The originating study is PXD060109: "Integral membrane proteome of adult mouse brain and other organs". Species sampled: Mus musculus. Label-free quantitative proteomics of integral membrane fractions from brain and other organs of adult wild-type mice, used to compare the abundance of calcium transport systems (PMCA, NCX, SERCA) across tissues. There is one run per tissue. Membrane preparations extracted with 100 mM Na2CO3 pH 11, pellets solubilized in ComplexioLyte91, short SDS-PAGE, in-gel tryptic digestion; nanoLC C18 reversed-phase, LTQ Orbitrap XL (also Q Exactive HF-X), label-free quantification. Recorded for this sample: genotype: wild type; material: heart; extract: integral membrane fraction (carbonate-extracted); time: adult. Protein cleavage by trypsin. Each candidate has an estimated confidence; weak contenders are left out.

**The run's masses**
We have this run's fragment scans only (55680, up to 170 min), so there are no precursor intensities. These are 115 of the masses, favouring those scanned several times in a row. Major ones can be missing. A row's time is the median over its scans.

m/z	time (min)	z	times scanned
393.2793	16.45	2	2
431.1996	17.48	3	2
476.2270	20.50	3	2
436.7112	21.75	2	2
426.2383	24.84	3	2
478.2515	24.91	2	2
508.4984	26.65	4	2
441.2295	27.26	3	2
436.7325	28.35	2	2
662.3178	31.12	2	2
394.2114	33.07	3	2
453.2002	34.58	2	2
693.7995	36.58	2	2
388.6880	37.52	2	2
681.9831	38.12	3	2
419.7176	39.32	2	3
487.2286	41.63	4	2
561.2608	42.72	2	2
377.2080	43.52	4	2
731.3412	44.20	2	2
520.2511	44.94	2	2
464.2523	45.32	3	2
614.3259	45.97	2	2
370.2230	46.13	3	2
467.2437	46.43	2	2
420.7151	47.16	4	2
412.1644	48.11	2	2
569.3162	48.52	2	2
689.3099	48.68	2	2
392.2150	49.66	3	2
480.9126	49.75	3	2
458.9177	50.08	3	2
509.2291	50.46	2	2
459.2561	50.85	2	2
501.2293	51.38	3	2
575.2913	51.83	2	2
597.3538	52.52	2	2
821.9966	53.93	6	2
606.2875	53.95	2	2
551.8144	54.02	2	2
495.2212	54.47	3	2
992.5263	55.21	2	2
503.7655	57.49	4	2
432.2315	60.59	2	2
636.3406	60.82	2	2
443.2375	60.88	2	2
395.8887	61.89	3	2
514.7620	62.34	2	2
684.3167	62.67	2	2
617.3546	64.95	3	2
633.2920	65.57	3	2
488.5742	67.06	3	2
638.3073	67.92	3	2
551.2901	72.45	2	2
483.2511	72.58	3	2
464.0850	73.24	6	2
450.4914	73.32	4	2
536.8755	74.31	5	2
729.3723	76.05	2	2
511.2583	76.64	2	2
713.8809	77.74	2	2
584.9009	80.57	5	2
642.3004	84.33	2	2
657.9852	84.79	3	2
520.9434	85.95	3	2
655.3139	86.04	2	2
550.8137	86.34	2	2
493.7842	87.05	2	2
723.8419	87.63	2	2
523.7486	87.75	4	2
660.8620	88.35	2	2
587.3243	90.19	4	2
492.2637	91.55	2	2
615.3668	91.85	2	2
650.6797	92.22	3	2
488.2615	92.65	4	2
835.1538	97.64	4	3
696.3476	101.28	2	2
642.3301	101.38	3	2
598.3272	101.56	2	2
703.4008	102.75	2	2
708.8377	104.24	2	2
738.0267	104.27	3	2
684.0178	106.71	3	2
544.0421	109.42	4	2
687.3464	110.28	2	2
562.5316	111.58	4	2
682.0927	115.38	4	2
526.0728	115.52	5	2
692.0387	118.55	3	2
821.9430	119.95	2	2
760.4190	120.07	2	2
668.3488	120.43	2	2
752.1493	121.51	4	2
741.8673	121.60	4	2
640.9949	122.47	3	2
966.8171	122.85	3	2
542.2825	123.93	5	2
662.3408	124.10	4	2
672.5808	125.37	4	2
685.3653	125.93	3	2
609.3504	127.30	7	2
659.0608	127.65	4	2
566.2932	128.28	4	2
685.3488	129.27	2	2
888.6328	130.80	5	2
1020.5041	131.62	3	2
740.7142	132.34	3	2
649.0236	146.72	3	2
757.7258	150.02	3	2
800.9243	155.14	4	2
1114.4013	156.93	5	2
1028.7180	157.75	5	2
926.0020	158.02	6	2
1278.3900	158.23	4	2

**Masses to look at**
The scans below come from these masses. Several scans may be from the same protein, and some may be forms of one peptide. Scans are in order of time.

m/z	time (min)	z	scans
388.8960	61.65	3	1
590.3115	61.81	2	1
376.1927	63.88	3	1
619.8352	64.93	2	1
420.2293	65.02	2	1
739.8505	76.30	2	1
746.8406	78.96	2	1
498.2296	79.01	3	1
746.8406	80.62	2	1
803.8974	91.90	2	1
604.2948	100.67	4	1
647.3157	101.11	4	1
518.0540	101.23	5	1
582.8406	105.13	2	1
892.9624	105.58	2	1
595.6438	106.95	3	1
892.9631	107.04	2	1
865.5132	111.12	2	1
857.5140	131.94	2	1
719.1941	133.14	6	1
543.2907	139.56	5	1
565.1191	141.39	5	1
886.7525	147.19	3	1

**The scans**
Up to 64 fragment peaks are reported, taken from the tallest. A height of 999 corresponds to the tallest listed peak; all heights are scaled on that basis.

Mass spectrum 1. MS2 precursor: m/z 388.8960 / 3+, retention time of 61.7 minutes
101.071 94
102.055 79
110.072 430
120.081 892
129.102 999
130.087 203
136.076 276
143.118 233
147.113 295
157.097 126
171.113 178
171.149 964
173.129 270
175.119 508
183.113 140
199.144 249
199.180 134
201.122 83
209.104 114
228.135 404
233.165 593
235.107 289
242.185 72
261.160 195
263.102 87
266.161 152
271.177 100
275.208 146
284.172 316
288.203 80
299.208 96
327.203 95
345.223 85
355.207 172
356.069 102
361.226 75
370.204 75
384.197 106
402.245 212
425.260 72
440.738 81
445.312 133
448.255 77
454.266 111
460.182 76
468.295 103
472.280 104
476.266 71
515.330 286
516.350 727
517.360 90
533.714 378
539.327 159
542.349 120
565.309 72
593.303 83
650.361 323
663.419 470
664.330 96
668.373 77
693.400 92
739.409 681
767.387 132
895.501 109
Marked peaks: {"110.072": "Imm-H", "129.102": "y1-H2O", "130.087": "y1-NH3", "147.113": "y1", "171.149": "a2", "199.144": "b2", "228.135": "internal VAG", "242.185": "a3", "266.161": "y2-H2O", "284.172": "y2", "299.208": "a4", "327.203": "b4", "355.207": "y3", "448.255": "y9++", "468.295": "y4", "539.327": "y5", "650.361": "y6-H2O", "668.373": "y6", "739.409": "y7", "895.501": "y9"}
Putative peptide: VVAGVAT[+27.9949]ALAHK
Confidence: probable, 90%
Alternative assignments: -
From: Hemoglobin subunit beta-1 (Hbb-b1, P02088) (or a close relative)

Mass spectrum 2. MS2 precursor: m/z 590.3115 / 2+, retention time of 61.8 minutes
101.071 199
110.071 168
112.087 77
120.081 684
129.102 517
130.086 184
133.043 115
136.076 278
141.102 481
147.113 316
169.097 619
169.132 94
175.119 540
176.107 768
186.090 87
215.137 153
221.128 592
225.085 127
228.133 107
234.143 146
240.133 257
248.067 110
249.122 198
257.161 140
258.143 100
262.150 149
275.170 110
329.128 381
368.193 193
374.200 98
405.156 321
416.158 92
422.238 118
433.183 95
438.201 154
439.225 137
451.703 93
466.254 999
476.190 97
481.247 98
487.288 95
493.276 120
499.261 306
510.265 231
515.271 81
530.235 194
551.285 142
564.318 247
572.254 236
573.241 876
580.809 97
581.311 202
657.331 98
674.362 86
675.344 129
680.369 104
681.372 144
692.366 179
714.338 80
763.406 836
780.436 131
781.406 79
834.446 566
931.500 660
Marked peaks: {"101.071": "Imm-Q", "120.081": "Imm-F", "129.102": "y1-H2O", "130.086": "y1-NH3", "147.113": "y1", "221.128": "a2", "240.133": "internal PAA", "249.122": "b2", "257.161": "y2-H2O", "258.143": "y2-NH3", "275.170": "y2", "368.193": "internal PAAQ", "422.238": "y3", "466.254": "y9++", "493.276": "y4", "510.265": "internal PAAQAA", "564.318": "y5", "581.311": "parent-H2O++", "675.344": "y6-NH3", "692.366": "y6", "763.406": "y7", "834.446": "y8", "931.500": "y9"}
Putative peptide: FTPAAQAAFQK
Confidence: secure, 99%
Alternative assignments: -
From: Hemoglobin subunit beta-1 (Hbb-b1, P02088) (or a close relative)

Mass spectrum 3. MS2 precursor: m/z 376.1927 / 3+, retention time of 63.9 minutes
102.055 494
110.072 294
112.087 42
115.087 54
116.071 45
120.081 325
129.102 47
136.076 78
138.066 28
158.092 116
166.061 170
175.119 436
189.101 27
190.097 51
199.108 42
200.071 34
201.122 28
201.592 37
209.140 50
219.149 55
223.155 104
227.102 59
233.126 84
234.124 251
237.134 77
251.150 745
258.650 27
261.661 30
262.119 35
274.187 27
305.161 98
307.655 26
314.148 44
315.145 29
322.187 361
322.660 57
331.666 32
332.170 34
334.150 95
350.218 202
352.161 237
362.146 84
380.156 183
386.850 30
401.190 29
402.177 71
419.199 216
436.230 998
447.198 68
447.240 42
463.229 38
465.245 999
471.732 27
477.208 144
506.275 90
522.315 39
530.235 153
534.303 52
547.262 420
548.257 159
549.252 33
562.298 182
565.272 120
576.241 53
Marked peaks: {"102.055": "Imm-E", "110.072": "Imm-H", "112.087": "Imm-R-NH3", "120.081": "Imm-F", "158.092": "y1-NH3", "175.119": "y1", "199.108": "internal PE-CO", "209.140": "internal HV-CO", "223.155": "a2", "227.102": "internal PE", "233.126": "b4++", "234.124": "internal NF-CO", "237.134": "internal HV", "251.150": "b2", "262.119": "internal NF", "305.161": "y2-NH3", "322.187": "y2", "322.660": "y5-H2O++", "331.666": "y5++", "350.218": "b3", "352.161": "internal HVD", "419.199": "y3-NH3", "436.230": "y3", "465.245": "b4", "534.303": "a5", "547.262": "y4-H2O", "562.298": "b5", "565.272": "y4"}
Putative peptide: LHVDPENFR
Confidence: secure, 99%
Alternative assignments: -
From: Hemoglobin subunit beta-1 (Hbb-b1, P02088) (or a close relative)

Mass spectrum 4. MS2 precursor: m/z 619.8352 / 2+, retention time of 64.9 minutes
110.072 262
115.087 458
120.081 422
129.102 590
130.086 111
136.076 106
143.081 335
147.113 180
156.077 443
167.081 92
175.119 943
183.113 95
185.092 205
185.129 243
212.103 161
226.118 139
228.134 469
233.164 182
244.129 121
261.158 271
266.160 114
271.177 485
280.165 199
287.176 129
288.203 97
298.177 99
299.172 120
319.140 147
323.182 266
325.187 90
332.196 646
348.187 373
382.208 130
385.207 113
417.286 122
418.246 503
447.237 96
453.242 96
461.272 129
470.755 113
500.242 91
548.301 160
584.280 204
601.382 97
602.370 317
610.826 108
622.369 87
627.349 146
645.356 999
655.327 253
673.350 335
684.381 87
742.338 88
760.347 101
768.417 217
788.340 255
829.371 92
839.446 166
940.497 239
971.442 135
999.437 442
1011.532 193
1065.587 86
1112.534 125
Marked peaks: {"110.072": "Imm-H", "136.076": "Imm-Y", "156.077": "y1", "226.118": "internal ATA-H2O", "228.134": "b3", "244.129": "internal ATA", "271.177": "a4", "299.172": "b4", "319.140": "y2", "382.208": "b5-H2O", "447.237": "y3", "453.242": "b6-H2O", "470.755": "y8++", "610.826": "parent-H2O++", "655.327": "y5", "768.417": "y6", "839.446": "y7", "940.497": "y8", "1011.532": "y9", "1065.587": "b11-H2O"}
Putative peptide: AGVATALAHKYH
Confidence: secure, 99%
Alternative assignments: -
From: Hemoglobin subunit beta-1 (Hbb-b1, P02088) (or a close relative)

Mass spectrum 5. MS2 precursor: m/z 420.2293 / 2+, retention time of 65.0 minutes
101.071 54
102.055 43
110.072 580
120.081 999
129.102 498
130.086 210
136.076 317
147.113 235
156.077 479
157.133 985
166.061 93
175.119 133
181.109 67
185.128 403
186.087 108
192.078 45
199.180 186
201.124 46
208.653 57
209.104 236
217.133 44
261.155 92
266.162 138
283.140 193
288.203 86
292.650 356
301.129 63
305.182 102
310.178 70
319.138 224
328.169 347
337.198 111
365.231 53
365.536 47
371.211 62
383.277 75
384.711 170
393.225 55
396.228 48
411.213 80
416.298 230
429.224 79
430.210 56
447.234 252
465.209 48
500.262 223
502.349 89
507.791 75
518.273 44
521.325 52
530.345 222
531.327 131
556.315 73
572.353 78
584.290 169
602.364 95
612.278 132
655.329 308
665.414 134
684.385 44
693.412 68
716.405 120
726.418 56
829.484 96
Relative to scan 4, this peptide measures about 399.21 Da lighter. Shared peaks include scan 4's y1, y2, y3 and y5.
Marked peaks: {"110.072": "Imm-H", "136.076": "Imm-Y", "156.077": "y1", "157.133": "a2", "181.109": "internal AH-CO", "185.128": "b2", "209.104": "internal AH", "266.162": "internal HK", "292.650": "y4++", "301.129": "y2-H2O", "319.138": "y2", "328.169": "y5++", "337.198": "internal AHK", "365.231": "a4", "384.711": "y6++", "393.225": "b4", "429.224": "y3-H2O", "430.210": "y3-NH3", "447.234": "y3", "500.262": "internal AHKY", "584.290": "y4", "655.329": "y5", "684.385": "b6"}
Putative peptide: ALAHKYH
Confidence: secure, 99%
Alternative assignments: -
From: Hemoglobin subunit beta-1 (Hbb-b1, P02088) (or a close relative)

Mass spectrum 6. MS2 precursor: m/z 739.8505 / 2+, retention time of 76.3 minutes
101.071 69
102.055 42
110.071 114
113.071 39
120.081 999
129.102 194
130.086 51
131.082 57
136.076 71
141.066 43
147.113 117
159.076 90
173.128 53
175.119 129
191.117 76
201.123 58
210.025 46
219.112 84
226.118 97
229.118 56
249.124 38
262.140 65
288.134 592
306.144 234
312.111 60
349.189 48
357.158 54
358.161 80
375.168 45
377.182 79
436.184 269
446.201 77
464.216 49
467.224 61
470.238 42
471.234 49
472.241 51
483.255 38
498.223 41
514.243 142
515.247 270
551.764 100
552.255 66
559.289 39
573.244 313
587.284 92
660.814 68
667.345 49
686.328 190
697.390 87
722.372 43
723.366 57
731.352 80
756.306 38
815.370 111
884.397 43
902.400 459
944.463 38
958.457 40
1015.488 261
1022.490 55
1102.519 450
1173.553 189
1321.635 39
Marked peaks: {"102.055": "Imm-E", "110.071": "Imm-H", "120.081": "Imm-F", "129.102": "y1-H2O", "130.086": "y1-NH3", "131.082": "a2", "141.066": "b2-H2O", "147.113": "y1", "159.076": "b2", "173.128": "internal SL-CO", "191.117": "internal FA-CO", "201.123": "internal SL", "219.112": "internal FA", "249.124": "internal TF", "262.140": "y2", "288.134": "b3-H2O", "306.144": "b3", "312.111": "internal HC[+71.0371]", "349.189": "a4", "377.182": "b4", "436.184": "y3", "446.201": "b5-H2O", "464.216": "b5", "467.224": "internal SELH", "551.764": "y9++", "559.289": "b6-H2O", "573.244": "y4", "587.284": "y10++", "660.814": "y11++", "686.328": "y5", "815.370": "y6", "884.397": "y7-H2O", "902.400": "y7", "1015.488": "y8", "1102.519": "y9", "1173.553": "y10"}
Putative peptide: GTFASLSELHC[+71.0371]DK
Confidence: probable, 90%
Alternative assignments: -
From: Hemoglobin subunit beta-1 (Hbb-b1, P02088) (or a close relative)

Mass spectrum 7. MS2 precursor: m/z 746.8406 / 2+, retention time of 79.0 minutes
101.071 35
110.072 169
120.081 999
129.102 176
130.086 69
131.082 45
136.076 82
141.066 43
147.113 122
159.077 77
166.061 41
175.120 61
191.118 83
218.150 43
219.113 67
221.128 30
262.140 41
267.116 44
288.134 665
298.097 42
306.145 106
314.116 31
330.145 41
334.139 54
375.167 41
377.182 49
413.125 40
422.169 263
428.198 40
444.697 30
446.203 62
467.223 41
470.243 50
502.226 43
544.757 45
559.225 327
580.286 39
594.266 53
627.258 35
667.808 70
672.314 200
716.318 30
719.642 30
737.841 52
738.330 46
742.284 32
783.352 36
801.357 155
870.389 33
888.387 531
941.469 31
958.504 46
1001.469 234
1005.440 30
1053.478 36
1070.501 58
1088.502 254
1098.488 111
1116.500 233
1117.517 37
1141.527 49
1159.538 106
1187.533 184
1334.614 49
Relative to scan 6, the neutral mass is about 13.98 Da heavier. Recurring here: scan 6's b2, b3, b4, y1 and y2. Moved by the same mass, divided by the ion's charge: that scan's y9 to 1116.500, y10 to 1187.533, y10++ to 594.266, y11++ to 667.808.
Marked peaks: {"110.072": "Imm-H", "120.081": "Imm-F", "129.102": "y1-H2O", "130.086": "y1-NH3", "131.082": "a2", "141.066": "b2-H2O", "147.113": "y1", "159.077": "b2", "191.118": "internal FA-CO", "219.113": "internal FA", "262.140": "y2", "288.134": "b3-H2O", "298.097": "internal HC[+57.0215]", "306.145": "b3", "334.139": "internal FAS[+27.9949]", "377.182": "b4", "413.125": "internal HC[+57.0215]D", "422.169": "y3", "444.697": "y7++", "467.223": "internal SELH", "559.225": "y4", "594.266": "y10++", "667.808": "y11++", "672.314": "y5", "737.841": "parent-H2O++", "738.330": "parent-NH3++", "783.352": "y6-H2O", "801.357": "y6", "888.387": "y7", "1001.469": "y8", "1098.488": "y9-H2O", "1116.500": "y9", "1187.533": "y10", "1334.614": "y11"}
Putative peptide: GTFAS[+27.9949]LSELHC[+57.0215]DK
Confidence: probable, 90%
Alternative assignments: -
From: Hemoglobin subunit beta-1 (Hbb-b1, P02088) (or a close relative)

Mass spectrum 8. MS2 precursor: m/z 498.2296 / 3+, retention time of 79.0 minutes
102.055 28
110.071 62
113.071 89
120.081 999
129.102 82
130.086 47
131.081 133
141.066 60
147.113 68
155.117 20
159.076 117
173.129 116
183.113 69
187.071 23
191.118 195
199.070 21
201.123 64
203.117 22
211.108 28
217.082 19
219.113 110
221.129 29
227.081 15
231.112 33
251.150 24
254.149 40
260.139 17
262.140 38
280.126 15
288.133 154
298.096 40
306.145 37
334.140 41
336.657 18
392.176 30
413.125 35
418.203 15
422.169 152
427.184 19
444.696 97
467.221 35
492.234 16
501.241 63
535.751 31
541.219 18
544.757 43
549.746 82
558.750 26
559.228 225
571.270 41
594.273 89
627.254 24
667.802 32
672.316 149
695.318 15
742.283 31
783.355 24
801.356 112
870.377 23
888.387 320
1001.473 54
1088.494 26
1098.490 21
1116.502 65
Same neutral mass as scan 7, in a different charge state and at about the same time. Recurring here: that scan's y5, y6, y7, y7++, y8, y9, y10++ and y11++.
Marked peaks: {"102.055": "Imm-E", "110.071": "Imm-H", "120.081": "Imm-F", "129.102": "y1-H2O", "130.086": "y1-NH3", "131.081": "a2", "141.066": "b2-H2O", "147.113": "y1", "159.076": "b2", "173.129": "internal LS-CO", "183.113": "internal LS-H2O", "187.071": "internal AS[+27.9949]", "191.118": "internal FA-CO", "199.070": "internal SE-H2O", "201.123": "internal LS", "217.082": "internal SE", "219.113": "internal FA", "251.150": "internal LH", "262.140": "y2", "288.133": "b3-H2O", "298.096": "internal HC[+57.0215]", "306.145": "b3", "334.140": "internal FAS[+27.9949]", "336.657": "y5++", "392.176": "y6-H2O++", "413.125": "internal HC[+57.0215]D", "422.169": "y3", "444.696": "y7++", "501.241": "y8++", "541.219": "y4-H2O", "549.746": "y9-H2O++", "558.750": "y9++", "559.228": "y4", "594.273": "y10++", "667.802": "y11++", "672.316": "y5", "801.356": "y6", "870.377": "y7-H2O", "888.387": "y7", "1001.473": "y8", "1098.490": "y9-H2O", "1116.502": "y9"}
Putative peptide: GTFAS[+27.9949]LSELHC[+57.0215]DK
Confidence: probable, 90%
Alternative assignments: -
From: Hemoglobin subunit beta-1 (Hbb-b1, P02088) (or a close relative)

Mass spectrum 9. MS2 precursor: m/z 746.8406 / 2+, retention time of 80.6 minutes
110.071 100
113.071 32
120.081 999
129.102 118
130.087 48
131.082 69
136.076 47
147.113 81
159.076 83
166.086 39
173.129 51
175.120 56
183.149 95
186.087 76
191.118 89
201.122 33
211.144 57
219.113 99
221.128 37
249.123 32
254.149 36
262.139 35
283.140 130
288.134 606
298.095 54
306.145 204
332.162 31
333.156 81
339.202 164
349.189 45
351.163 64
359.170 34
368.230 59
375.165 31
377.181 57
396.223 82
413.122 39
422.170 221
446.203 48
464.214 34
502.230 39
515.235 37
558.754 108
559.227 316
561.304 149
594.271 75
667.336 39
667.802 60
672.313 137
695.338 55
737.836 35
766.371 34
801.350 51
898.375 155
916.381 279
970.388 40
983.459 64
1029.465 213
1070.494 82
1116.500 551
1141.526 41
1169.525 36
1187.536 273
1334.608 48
Same precursor as scan 7, but 2 min later. A modification may sit on another residue here, which would move the fragments between the two sites. Recurring here: that scan's y4, y5, y6, y9, y10, y10++, y11 and y11++.
Marked peaks: {"110.071": "Imm-H", "120.081": "Imm-F", "129.102": "y1-H2O", "130.087": "y1-NH3", "131.082": "a2", "147.113": "y1", "159.076": "b2", "173.129": "internal SL-CO", "191.118": "internal FA-CO", "201.122": "internal SL", "219.113": "internal FA", "221.128": "internal TF-CO", "249.123": "internal TF", "262.139": "y2", "288.134": "b3-H2O", "298.095": "internal HC[+57.0215]", "306.145": "b3", "349.189": "a4", "359.170": "b4-H2O", "377.181": "b4", "413.122": "internal HC[+57.0215]D", "422.170": "y3", "446.203": "b5-H2O", "464.214": "b5", "515.235": "y8++", "558.754": "y9++", "559.227": "y4", "594.271": "y10++", "667.802": "y11++", "672.313": "y5", "737.836": "parent-H2O++", "801.350": "y6", "898.375": "y7-H2O", "916.381": "y7", "1029.465": "y8", "1116.500": "y9", "1169.525": "y10-H2O", "1187.536": "y10", "1334.608": "y11"}
Putative peptide: GTFASLS[+27.9949]ELHC[+57.0215]DK
Confidence: probable, 90%
Alternative assignments: -
From: Hemoglobin subunit beta-1 (Hbb-b1, P02088) (or a close relative)

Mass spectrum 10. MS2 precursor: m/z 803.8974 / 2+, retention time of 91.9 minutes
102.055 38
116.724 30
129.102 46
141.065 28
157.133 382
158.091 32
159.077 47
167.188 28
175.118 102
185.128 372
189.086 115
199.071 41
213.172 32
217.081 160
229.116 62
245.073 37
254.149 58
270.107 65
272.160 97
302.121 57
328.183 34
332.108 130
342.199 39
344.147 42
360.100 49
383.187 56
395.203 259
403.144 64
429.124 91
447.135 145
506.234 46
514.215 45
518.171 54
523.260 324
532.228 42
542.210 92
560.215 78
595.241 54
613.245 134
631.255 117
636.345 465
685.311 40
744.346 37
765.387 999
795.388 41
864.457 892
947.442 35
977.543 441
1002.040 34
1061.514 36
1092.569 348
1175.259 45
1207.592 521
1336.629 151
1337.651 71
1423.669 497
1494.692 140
Marked peaks: no assignments
Putative peptide: no confident match

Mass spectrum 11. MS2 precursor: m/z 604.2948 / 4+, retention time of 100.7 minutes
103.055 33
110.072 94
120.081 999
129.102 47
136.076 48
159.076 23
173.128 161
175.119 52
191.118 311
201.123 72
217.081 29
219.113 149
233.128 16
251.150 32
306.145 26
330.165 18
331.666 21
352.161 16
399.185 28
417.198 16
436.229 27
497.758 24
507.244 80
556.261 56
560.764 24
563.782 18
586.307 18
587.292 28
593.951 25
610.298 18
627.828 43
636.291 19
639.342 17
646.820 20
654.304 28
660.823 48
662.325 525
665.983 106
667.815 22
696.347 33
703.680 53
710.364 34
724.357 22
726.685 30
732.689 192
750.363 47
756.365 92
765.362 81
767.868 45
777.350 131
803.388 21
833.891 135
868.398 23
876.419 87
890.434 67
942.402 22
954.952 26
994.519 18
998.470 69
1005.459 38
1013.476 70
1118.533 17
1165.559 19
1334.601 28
Compared with scan 3, the neutral mass is about 1287.59 Da heavier. The peaks in common include scan 3's y1, y3 and y5++.
Marked peaks: {"110.072": "Imm-H", "120.081": "Imm-F", "159.076": "internal AS", "173.128": "internal SL-CO", "175.119": "y1", "191.118": "a2", "201.123": "internal SL", "217.081": "internal SE", "219.113": "b2", "251.150": "internal LH", "306.145": "b3", "330.165": "internal LSE", "331.666": "y5++", "352.161": "internal HVD", "417.198": "internal SLSE", "436.229": "y3", "507.244": "y8++", "556.261": "y13+++", "563.782": "y9++", "593.951": "y14+++", "627.828": "y10++", "636.291": "b11-NH3++", "662.325": "y5", "665.983": "y16+++", "703.680": "y17+++", "732.689": "y18+++", "756.365": "y19+++", "765.362": "y12++", "777.350": "y6", "833.891": "y13++", "876.419": "y7", "890.434": "y14++", "954.952": "y15++", "998.470": "y16++", "1013.476": "y8"}
Putative peptide: FASLSELHC[+57.0215]DKLHVDPENFR
Confidence: secure, 99%
Alternative assignments: -
From: Hemoglobin subunit beta-1 (Hbb-b1, P02088) (or a close relative)

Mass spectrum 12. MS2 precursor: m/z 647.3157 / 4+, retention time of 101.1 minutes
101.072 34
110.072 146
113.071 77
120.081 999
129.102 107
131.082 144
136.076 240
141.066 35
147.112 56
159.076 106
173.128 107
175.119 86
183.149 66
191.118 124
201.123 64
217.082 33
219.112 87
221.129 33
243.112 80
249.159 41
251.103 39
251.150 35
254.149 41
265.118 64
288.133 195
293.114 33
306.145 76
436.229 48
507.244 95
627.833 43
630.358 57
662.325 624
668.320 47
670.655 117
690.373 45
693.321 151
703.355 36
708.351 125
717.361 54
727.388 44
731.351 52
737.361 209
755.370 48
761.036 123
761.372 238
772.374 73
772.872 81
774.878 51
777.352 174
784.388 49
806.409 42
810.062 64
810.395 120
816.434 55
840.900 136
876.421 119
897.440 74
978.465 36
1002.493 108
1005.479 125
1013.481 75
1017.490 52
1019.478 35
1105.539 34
Compared with scan 6, this peptide measures about 1107.55 Da heavier. The peaks in common include that scan's b2 and b3. Moved by the same mass, divided by the ion's charge: that scan's y9++ to 1105.539 (y18++ here).
Marked peaks: {"110.072": "Imm-H", "120.081": "Imm-F", "131.082": "a2", "141.066": "b2-H2O", "159.076": "b2", "173.128": "internal SL-CO", "175.119": "y1", "191.118": "internal FA-CO", "201.123": "internal SL", "217.082": "internal SE", "219.112": "internal FA", "251.150": "internal LH", "288.133": "b3-H2O", "306.145": "b3", "436.229": "y3", "507.244": "y8++", "627.833": "y10++", "662.325": "y5", "670.655": "y16+++", "708.351": "y17+++", "737.361": "y18+++", "761.036": "y19+++", "761.372": "y19+++ iso1", "772.374": "y12++", "772.872": "y12++ iso1", "777.352": "y6", "810.062": "y20+++", "810.395": "y20+++ iso1", "840.900": "y13++", "876.421": "y7", "897.440": "y14++", "1002.493": "b18-H2O++", "1005.479": "y16++", "1013.481": "y8", "1105.539": "y18++"}
Putative peptide: GTFASLSELHC[+71.0371]DKLHVDPENFR
Confidence: favoured, 75%
Alternative assignments: -
From: Hemoglobin subunit beta-1 (Hbb-b1, P02088) (or a close relative), if the peptide is right

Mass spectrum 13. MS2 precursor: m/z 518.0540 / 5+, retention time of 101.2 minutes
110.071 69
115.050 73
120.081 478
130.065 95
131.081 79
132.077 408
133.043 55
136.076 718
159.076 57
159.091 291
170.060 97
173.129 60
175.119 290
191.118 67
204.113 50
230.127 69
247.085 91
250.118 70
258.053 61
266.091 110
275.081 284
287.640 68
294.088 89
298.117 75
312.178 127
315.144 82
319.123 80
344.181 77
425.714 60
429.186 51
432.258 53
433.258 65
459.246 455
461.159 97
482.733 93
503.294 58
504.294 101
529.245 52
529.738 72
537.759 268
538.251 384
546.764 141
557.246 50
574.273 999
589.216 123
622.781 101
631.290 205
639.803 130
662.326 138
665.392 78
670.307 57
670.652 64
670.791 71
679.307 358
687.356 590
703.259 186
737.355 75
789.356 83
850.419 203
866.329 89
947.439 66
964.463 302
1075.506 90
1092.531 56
Marked peaks: no assignments
Putative peptide: unknown

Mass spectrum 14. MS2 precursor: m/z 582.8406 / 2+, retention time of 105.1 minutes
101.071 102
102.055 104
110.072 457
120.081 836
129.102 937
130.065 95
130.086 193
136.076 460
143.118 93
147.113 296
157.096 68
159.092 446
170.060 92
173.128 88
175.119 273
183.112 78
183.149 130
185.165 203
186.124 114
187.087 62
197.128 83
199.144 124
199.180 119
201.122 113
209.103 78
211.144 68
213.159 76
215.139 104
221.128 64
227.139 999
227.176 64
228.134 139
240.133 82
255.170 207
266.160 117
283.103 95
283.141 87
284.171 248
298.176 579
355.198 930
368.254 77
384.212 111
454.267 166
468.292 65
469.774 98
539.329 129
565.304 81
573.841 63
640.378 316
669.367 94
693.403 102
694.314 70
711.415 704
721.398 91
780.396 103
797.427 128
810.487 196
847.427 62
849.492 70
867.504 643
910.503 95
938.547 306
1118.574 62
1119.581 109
Same neutral mass as scan 1, at another charge, but 43 min later. A modification may sit on another residue here, which would move the fragments between the two sites. The peaks in common include that scan's y1, y2, y4 and y5.
Marked peaks: {"110.072": "Imm-H", "129.102": "y1-H2O", "130.086": "y1-NH3", "147.113": "y1", "157.096": "internal GV", "199.144": "a2", "209.103": "internal AH", "227.139": "b2", "228.134": "internal VAG", "266.160": "y2-H2O", "284.171": "y2", "298.176": "b3", "355.198": "b4", "454.267": "b5", "468.292": "y4", "469.774": "y10++", "539.329": "y5", "640.378": "y6", "693.403": "y7-H2O", "711.415": "y7", "849.492": "y9-H2O", "867.504": "y9", "938.547": "y10"}
Putative peptide: [+27.9949]-VVAGVATALAHK
Confidence: probable, 90%
Alternative assignments: -
From: Hemoglobin subunit beta-1 (Hbb-b1, P02088) (or a close relative)

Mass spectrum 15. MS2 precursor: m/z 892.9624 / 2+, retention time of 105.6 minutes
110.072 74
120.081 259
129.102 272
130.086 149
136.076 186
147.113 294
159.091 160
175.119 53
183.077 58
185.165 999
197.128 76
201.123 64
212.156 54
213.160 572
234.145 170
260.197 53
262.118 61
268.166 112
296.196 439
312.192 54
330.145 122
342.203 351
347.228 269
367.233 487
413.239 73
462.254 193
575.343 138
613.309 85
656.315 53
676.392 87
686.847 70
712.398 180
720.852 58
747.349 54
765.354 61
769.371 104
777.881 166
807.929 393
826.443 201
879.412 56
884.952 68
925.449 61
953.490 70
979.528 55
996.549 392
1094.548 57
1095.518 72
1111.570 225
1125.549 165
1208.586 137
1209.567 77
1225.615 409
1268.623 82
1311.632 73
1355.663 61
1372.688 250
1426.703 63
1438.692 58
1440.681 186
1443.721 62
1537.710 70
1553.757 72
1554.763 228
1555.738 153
Marked peaks: {"110.072": "Imm-H", "120.081": "Imm-F", "129.102": "y1-H2O", "130.086": "y1-NH3", "147.113": "y1", "185.165": "a2", "201.123": "internal SL", "213.160": "b2", "260.197": "y2", "262.118": "internal FN", "342.203": "b3", "347.228": "y3", "413.239": "b4", "462.254": "y4", "575.343": "y5", "613.309": "y11++", "686.847": "y12++", "712.398": "y6", "777.881": "y14-H2O++", "826.443": "y7", "979.528": "y9-NH3", "996.549": "y9", "1094.548": "y10-NH3", "1111.570": "y10", "1208.586": "y11-NH3", "1225.615": "y11", "1355.663": "y12-NH3", "1372.688": "y12", "1426.703": "y13-NH3", "1438.692": "b13", "1443.721": "y13", "1554.763": "y14-H2O", "1555.738": "y14-NH3"}
Putative peptide: VIT[+27.9949]AFNDGLNHLDSLK
Confidence: probable, 85%
Alternative assignments: [+27.9949]-VITAFNDGLNHLDSLK (outside chance, 5%)
Localization is not certain.
From: Hemoglobin subunit beta-1 (Hbb-b1, P02088) (or a close relative)

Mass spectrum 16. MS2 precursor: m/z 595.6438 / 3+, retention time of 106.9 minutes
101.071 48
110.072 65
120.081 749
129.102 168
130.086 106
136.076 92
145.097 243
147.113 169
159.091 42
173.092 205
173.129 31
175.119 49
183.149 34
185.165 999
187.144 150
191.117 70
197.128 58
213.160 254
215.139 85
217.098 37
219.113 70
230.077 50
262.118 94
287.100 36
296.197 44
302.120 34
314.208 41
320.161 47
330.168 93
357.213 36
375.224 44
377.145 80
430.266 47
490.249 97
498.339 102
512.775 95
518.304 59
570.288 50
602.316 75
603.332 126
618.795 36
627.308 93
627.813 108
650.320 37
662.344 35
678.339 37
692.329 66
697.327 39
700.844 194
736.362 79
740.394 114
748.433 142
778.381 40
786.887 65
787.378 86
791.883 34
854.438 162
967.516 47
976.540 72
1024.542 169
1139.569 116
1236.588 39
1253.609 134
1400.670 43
Marked peaks: {"110.072": "Imm-H", "120.081": "Imm-F", "129.102": "y1-H2O", "130.086": "y1-NH3", "145.097": "internal TA-CO", "147.113": "y1", "173.092": "internal TA", "185.165": "a2", "187.144": "internal IT-CO", "191.117": "internal AF-CO", "197.128": "internal IT-H2O", "213.160": "b2", "215.139": "internal IT", "219.113": "internal AF", "230.077": "internal ND", "262.118": "internal FN", "287.100": "internal NDG", "296.197": "b3-H2O", "314.208": "b3", "320.161": "internal TAF", "357.213": "y3-H2O", "375.224": "y3", "377.145": "internal FND", "490.249": "y4", "512.775": "y9++", "570.288": "y10++", "603.332": "y5", "618.795": "y11-NH3++", "627.308": "y11++", "627.813": "y11++ iso1", "692.329": "y12-NH3++", "700.844": "y12++", "736.362": "y13++", "740.394": "y6", "786.887": "y14++", "854.438": "y7", "967.516": "y8", "1024.542": "y9", "1139.569": "y10", "1236.588": "y11-NH3", "1253.609": "y11", "1400.670": "y12"}
Putative peptide: VITAFNDGLNHLDS[+27.9949]LK
Confidence: probable, 90%
Alternative assignments: -
From: Hemoglobin subunit beta-1 (Hbb-b1, P02088) (or a close relative)

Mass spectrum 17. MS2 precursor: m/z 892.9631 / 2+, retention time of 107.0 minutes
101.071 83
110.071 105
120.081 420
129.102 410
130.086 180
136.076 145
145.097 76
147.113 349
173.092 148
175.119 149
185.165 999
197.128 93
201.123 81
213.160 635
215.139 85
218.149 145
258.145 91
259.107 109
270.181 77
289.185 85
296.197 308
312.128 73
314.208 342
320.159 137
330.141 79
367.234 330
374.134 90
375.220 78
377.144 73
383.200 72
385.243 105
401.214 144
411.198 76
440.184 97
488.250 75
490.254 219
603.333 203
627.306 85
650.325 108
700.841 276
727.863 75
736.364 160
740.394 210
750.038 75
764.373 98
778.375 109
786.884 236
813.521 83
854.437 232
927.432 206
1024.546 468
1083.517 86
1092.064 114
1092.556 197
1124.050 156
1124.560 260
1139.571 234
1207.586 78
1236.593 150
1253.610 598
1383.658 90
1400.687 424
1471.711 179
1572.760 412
The same neutral mass as scan 16, in a different charge state and at about the same time. The peaks in common include that scan's y9, y10, y11, y11++, y12, y12++, y13++ and y14++.
Marked peaks: {"110.071": "Imm-H", "120.081": "Imm-F", "129.102": "y1-H2O", "130.086": "y1-NH3", "145.097": "internal TA-CO", "147.113": "y1", "173.092": "internal TA", "185.165": "a2", "197.128": "internal IT-H2O", "213.160": "b2", "215.139": "internal IT", "296.197": "b3-H2O", "314.208": "b3", "320.159": "internal TAF", "367.234": "b4-H2O", "375.220": "y3", "377.144": "internal FND", "385.243": "b4", "490.254": "y4", "603.333": "y5", "627.306": "y11++", "700.841": "y12++", "736.364": "y13++", "740.394": "y6", "778.375": "y14-NH3++", "786.884": "y14++", "854.437": "y7", "1024.546": "y9", "1139.571": "y10", "1236.593": "y11-NH3", "1253.610": "y11", "1383.658": "y12-NH3", "1400.687": "y12", "1471.711": "y13", "1572.760": "y14"}
Putative peptide: VITAFNDGLNHLDS[+27.9949]LK
Confidence: probable, 85%
Alternative assignments: -
From: Hemoglobin subunit beta-1 (Hbb-b1, P02088) (or a close relative)

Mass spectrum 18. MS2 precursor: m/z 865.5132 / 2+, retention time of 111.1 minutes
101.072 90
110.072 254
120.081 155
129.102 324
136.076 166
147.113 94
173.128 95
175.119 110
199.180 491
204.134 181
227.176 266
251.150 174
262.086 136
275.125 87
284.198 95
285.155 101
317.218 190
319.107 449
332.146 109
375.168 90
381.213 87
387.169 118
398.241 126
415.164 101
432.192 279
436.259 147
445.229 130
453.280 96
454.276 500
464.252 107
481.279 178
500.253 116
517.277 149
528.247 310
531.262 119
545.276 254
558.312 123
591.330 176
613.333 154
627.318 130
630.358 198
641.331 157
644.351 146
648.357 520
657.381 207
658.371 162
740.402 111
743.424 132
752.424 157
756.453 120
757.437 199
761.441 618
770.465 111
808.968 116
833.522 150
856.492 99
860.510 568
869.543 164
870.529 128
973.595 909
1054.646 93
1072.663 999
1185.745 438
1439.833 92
Marked peaks: {"110.072": "Imm-H", "129.102": "y1-H2O", "147.113": "y1", "199.180": "a2", "204.134": "y2", "227.176": "b2", "251.150": "internal HL", "262.086": "internal NM[+15.9949]", "275.125": "internal HH", "284.198": "b3", "285.155": "internal LGN", "317.218": "y3", "319.107": "internal GNM[+15.9949]", "332.146": "internal GHH", "375.168": "internal NM[+15.9949]I", "381.213": "b4-NH3", "398.241": "b4", "432.192": "internal LGNM[+15.9949]", "445.229": "internal LGHH", "454.276": "y4", "481.279": "b5-CH4SO", "517.277": "a5", "528.247": "b5-NH3", "545.276": "b5", "591.330": "y5", "630.358": "b12-NH3++", "641.331": "b6-NH3", "648.357": "y6", "740.402": "b7-NH3", "752.424": "y14++", "757.437": "b7", "761.441": "y7", "808.968": "y15++", "860.510": "y8", "973.595": "y9", "1072.663": "y10", "1185.745": "y11"}
Putative peptide: LLGNM[+15.9949]IVIVLGHHLGK
Confidence: secure, 99%
Alternative assignments: -
From: Hemoglobin subunit beta-1 (Hbb-b1, P02088) (or a close relative)

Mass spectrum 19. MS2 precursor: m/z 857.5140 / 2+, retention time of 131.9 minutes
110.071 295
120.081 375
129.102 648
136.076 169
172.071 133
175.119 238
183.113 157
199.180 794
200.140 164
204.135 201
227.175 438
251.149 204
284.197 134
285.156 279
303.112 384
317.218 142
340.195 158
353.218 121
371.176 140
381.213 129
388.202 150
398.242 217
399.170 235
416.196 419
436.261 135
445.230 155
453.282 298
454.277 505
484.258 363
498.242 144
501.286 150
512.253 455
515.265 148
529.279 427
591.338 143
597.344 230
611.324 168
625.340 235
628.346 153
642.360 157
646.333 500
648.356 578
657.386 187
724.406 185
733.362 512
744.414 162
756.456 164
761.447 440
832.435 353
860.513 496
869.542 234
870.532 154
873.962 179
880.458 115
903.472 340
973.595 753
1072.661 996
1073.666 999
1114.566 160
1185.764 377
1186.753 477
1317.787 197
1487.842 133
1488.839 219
Relative to scan 18, the neutral mass is about 16.00 Da lighter. The peaks in common include scan 18's y3, y4, y5, y6, y7, y8, y9 and y10. Shifted by that mass: that scan's b5 to 529.279.
Marked peaks: {"110.071": "Imm-H", "129.102": "y1-H2O", "172.071": "internal GN", "199.180": "a2", "204.135": "y2", "227.175": "b2", "251.149": "internal HL", "284.197": "b3", "285.156": "internal LGN", "303.112": "internal GNM", "317.218": "y3", "381.213": "b4-NH3", "398.242": "b4", "416.196": "internal LGNM", "445.230": "internal LGHH", "454.277": "y4", "501.286": "a5", "512.253": "b5-NH3", "529.279": "b5", "591.338": "y5", "625.340": "b6-NH3", "642.360": "b6", "648.356": "y6", "724.406": "b7-NH3", "744.414": "y7-NH3", "761.447": "y7", "860.513": "y8", "973.595": "y9", "1072.661": "y10", "1073.666": "y10 iso1", "1487.842": "y14", "1488.839": "y14 iso1"}
Putative peptide: LLGNMIVIVLGHHLGK
Confidence: secure, 99%
Alternative assignments: -
From: Hemoglobin subunit beta-1 (Hbb-b1, P02088) (or a close relative)

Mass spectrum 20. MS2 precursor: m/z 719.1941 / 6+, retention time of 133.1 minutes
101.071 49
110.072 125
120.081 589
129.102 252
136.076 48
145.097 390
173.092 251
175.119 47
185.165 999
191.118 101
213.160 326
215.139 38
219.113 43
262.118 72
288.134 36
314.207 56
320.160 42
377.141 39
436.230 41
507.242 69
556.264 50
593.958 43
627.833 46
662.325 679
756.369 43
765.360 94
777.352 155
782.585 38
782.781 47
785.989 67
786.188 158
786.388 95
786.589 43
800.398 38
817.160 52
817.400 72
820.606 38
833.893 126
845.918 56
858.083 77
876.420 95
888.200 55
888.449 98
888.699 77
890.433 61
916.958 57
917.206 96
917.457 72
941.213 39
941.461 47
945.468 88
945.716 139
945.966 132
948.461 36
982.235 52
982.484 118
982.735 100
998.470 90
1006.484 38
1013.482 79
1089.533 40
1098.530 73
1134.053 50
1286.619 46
Relative to scan 11, this peptide measures about 1895.97 Da heavier. The peaks in common include that scan's y10++, y12++, y13++, y13+++, y14++, y14+++, y16++ and y19+++.
Marked peaks: {"110.072": "Imm-H", "120.081": "Imm-F", "145.097": "internal TA-CO", "173.092": "internal TA", "175.119": "y1", "185.165": "a2", "191.118": "internal AF-CO", "213.160": "b2", "215.139": "internal IT", "219.113": "internal AF", "262.118": "internal FN", "314.207": "b3", "320.160": "internal TAF", "436.230": "y3", "507.242": "y8++", "556.264": "y13+++", "593.958": "y14+++", "627.833": "y10++", "662.325": "y5", "756.369": "y19+++", "765.360": "y12++", "777.352": "y6", "800.398": "b8-H2O", "833.893": "y13++", "858.083": "y22+++", "876.420": "y7", "890.433": "y14++", "998.470": "y16++", "1013.482": "y8", "1089.533": "y18-H2O++", "1098.530": "y18++", "1134.053": "y19++", "1286.619": "y22++"}
Putative peptide: VITAFNDGLNHLDSLKGTFASLSELHC[+57.0215]DKLHVDPENFR
Confidence: probable, 90%
Alternative assignments: -
From: Hemoglobin subunit beta-1 (Hbb-b1, P02088) (or a close relative)

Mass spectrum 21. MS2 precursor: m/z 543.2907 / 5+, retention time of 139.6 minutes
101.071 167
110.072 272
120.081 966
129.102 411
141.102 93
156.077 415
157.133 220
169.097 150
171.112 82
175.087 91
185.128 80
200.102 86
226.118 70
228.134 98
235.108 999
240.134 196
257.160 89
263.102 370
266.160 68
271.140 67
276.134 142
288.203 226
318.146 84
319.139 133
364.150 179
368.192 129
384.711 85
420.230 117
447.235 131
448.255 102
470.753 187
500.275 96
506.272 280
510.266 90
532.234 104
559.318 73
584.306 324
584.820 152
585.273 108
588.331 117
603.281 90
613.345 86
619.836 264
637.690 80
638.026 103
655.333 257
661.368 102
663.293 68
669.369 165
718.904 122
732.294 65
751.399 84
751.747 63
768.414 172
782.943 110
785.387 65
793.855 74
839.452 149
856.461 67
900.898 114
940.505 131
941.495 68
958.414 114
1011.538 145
Relative to scan 4, this peptide measures about 1473.76 Da heavier. The peaks in common include that scan's y2, y3, y5, y6, y7, y8, y8++ and y9.
Marked peaks: {"101.071": "Imm-Q", "110.072": "Imm-H", "120.081": "Imm-F", "141.102": "internal PA-CO", "156.077": "y1", "157.133": "internal AL-CO", "169.097": "internal PA", "171.112": "internal VA", "185.128": "internal AL", "200.102": "internal AQ", "228.134": "internal VAG", "235.108": "a2", "240.134": "internal PAA", "257.160": "internal QK", "263.102": "b2", "266.160": "internal HK", "271.140": "internal AAQ", "276.134": "internal FQ", "319.139": "y2", "364.150": "b3", "368.192": "internal PAAQ", "384.711": "y6++", "420.230": "y7++", "447.235": "y3", "470.753": "y8++", "506.272": "y9++", "510.266": "internal PAAQAA", "532.234": "b5", "603.281": "b6", "619.836": "y12++", "637.690": "y18+++", "638.026": "y18+++ iso1", "655.333": "y5", "661.368": "y19+++", "669.369": "y13++", "718.904": "y14++", "768.414": "y6", "782.943": "y15++", "839.452": "y7", "940.505": "y8", "1011.538": "y9"}
Putative peptide: DFTPAAQAAFQKVVAGVATALAHKYH
Confidence: secure, 99%
Alternative assignments: -
From: Hemoglobin subunit beta-1 (Hbb-b1, P02088) (or a close relative)

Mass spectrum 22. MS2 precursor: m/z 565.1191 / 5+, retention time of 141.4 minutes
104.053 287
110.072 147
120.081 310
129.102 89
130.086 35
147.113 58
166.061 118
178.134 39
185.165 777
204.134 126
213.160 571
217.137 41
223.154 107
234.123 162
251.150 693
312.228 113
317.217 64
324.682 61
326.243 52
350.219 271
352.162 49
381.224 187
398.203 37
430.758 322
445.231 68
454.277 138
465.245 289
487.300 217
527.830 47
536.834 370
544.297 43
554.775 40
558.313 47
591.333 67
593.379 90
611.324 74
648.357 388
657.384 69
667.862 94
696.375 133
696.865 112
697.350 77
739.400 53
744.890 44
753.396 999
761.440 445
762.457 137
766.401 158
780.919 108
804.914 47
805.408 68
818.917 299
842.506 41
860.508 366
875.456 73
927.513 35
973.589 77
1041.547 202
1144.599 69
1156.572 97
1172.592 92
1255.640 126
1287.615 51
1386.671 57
Relative to scan 19, the neutral mass is about 1107.55 Da heavier. Recurring here: scan 19's y2, y3, y4, y5, y6, y7, y8 and y9.
Marked peaks: {"104.053": "Imm-M", "110.072": "Imm-H", "120.081": "Imm-F", "129.102": "y1-H2O", "130.086": "y1-NH3", "147.113": "y1", "185.165": "internal IV-CO", "204.134": "y2", "213.160": "internal IV", "223.154": "a2", "251.150": "b2", "312.228": "internal VIV", "317.217": "y3", "324.682": "y6++", "326.243": "internal IVI", "350.219": "b3", "352.162": "internal HVD", "381.224": "y7++", "430.758": "y8++", "445.231": "internal LGHH", "454.277": "y4", "465.245": "b4", "487.300": "y9++", "536.834": "y10++", "554.775": "b9++", "591.333": "y5", "593.379": "y11++", "611.324": "b10++", "648.357": "y6", "667.862": "b11++", "696.375": "b12++", "744.890": "b13-NH3++", "753.396": "b13++", "761.440": "y7", "818.917": "b14++", "860.508": "y8", "875.456": "b15++", "973.589": "y9"}
Putative peptide: LHVDPENFRLLGNMIVIVLGHHLGK
Confidence: secure, 99%
Alternative assignments: -
From: Hemoglobin subunit beta-1 (Hbb-b1, P02088) (or a close relative)

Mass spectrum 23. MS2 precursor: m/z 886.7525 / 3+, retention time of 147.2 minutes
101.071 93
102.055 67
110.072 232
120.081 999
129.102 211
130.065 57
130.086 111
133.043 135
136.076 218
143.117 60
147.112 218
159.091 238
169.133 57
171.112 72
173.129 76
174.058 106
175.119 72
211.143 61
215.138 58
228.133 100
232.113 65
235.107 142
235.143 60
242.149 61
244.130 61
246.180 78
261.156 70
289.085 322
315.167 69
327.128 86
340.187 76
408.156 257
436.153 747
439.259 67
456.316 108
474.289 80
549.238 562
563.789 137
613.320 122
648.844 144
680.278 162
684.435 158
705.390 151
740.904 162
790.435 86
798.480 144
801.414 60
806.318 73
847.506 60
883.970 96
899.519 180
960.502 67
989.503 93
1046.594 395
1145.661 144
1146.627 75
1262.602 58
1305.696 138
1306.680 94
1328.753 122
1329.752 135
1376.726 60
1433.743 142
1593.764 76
Marked peaks: {"102.055": "Imm-E", "120.081": "Imm-F", "129.102": "y1-H2O", "130.086": "y1-NH3", "133.043": "Imm-C(cam)", "143.117": "internal VA-CO", "147.112": "y1", "171.112": "internal VA", "173.129": "y3++", "174.058": "b1", "211.143": "internal PL", "228.133": "internal GVA", "242.149": "internal VAA", "244.130": "internal SGV", "246.180": "y2", "289.085": "b2", "315.167": "internal SGVA", "340.187": "internal PLE", "408.156": "a3", "436.153": "b3", "439.259": "internal PLEV", "474.289": "y4", "549.238": "b4", "680.278": "b5", "684.435": "y6", "798.480": "y7", "806.318": "b7-H2O", "899.519": "y8", "1046.594": "y9", "1145.661": "y10", "1305.696": "y11", "1376.726": "y12", "1433.743": "y13", "1593.764": "y14"}
Putative peptide: [+42.0106]-MDFLMSGVAAC[+57.0215]GAC[+57.0215]VFTNPLEVVK
Confidence: secure, 99%
Alternative assignments: -
From: Solute carrier family 25 member 35 (Slc25a35, Q5SWT3)

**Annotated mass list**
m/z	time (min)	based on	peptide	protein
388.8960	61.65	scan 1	VVAGVAT[+27.9949]ALAHK	Hbb-b1 (or a close relative)
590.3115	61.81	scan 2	FTPAAQAAFQK	Hbb-b1 (or a close relative)
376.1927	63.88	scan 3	LHVDPENFR	Hbb-b1 (or a close relative)
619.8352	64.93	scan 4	AGVATALAHKYH	Hbb-b1 (or a close relative)
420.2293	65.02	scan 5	ALAHKYH	Hbb-b1 (or a close relative)
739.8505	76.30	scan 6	GTFASLSELHC[+71.0371]DK	Hbb-b1 (or a close relative)
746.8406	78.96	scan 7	GTFAS[+27.9949]LSELHC[+57.0215]DK	Hbb-b1 (or a close relative)
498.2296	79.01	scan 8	GTFAS[+27.9949]LSELHC[+57.0215]DK	Hbb-b1 (or a close relative)
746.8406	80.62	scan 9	GTFASLS[+27.9949]ELHC[+57.0215]DK	Hbb-b1 (or a close relative)
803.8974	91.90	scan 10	unknown	-
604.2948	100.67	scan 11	FASLSELHC[+57.0215]DKLHVDPENFR	Hbb-b1 (or a close relative)
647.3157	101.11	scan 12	GTFASLSELHC[+71.0371]DKLHVDPENFR (uncertain)	Hbb-b1 (or a close relative), if the peptide is right
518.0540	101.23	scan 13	unknown	-
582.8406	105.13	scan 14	[+27.9949]-VVAGVATALAHK	Hbb-b1 (or a close relative)
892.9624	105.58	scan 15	VIT[+27.9949]AFNDGLNHLDSLK (site uncertain)	Hbb-b1 (or a close relative)
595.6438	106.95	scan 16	VITAFNDGLNHLDS[+27.9949]LK	Hbb-b1 (or a close relative)
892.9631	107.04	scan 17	VITAFNDGLNHLDS[+27.9949]LK	Hbb-b1 (or a close relative)
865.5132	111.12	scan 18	LLGNM[+15.9949]IVIVLGHHLGK	Hbb-b1 (or a close relative)
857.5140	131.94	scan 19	LLGNMIVIVLGHHLGK	Hbb-b1 (or a close relative)
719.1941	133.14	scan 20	VITAFNDGLNHLDSLKGTFASLSELHC[+57.0215]DKLHVDPENFR	Hbb-b1 (or a close relative)
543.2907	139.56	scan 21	DFTPAAQAAFQKVVAGVATALAHKYH	Hbb-b1 (or a close relative)
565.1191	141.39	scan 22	LHVDPENFRLLGNMIVIVLGHHLGK	Hbb-b1 (or a close relative)
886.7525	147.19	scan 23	[+42.0106]-MDFLMSGVAAC[+57.0215]GAC[+57.0215]VFTNPLEVVK	Slc25a35

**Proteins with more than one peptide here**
- Scans 1, 2, 3, 4, 5, 6, 7, 8, 9, 11, 14, 15, 16, 17, 18, 19, 20, 21 and 22: 12 peptides of Hemoglobin subunit beta-1 (Hbb-b1, P02088). These scans cover residues 68-147 of its 147 residues. 8 of the peptides could also come from a close relative. Scan 12 may belong here too.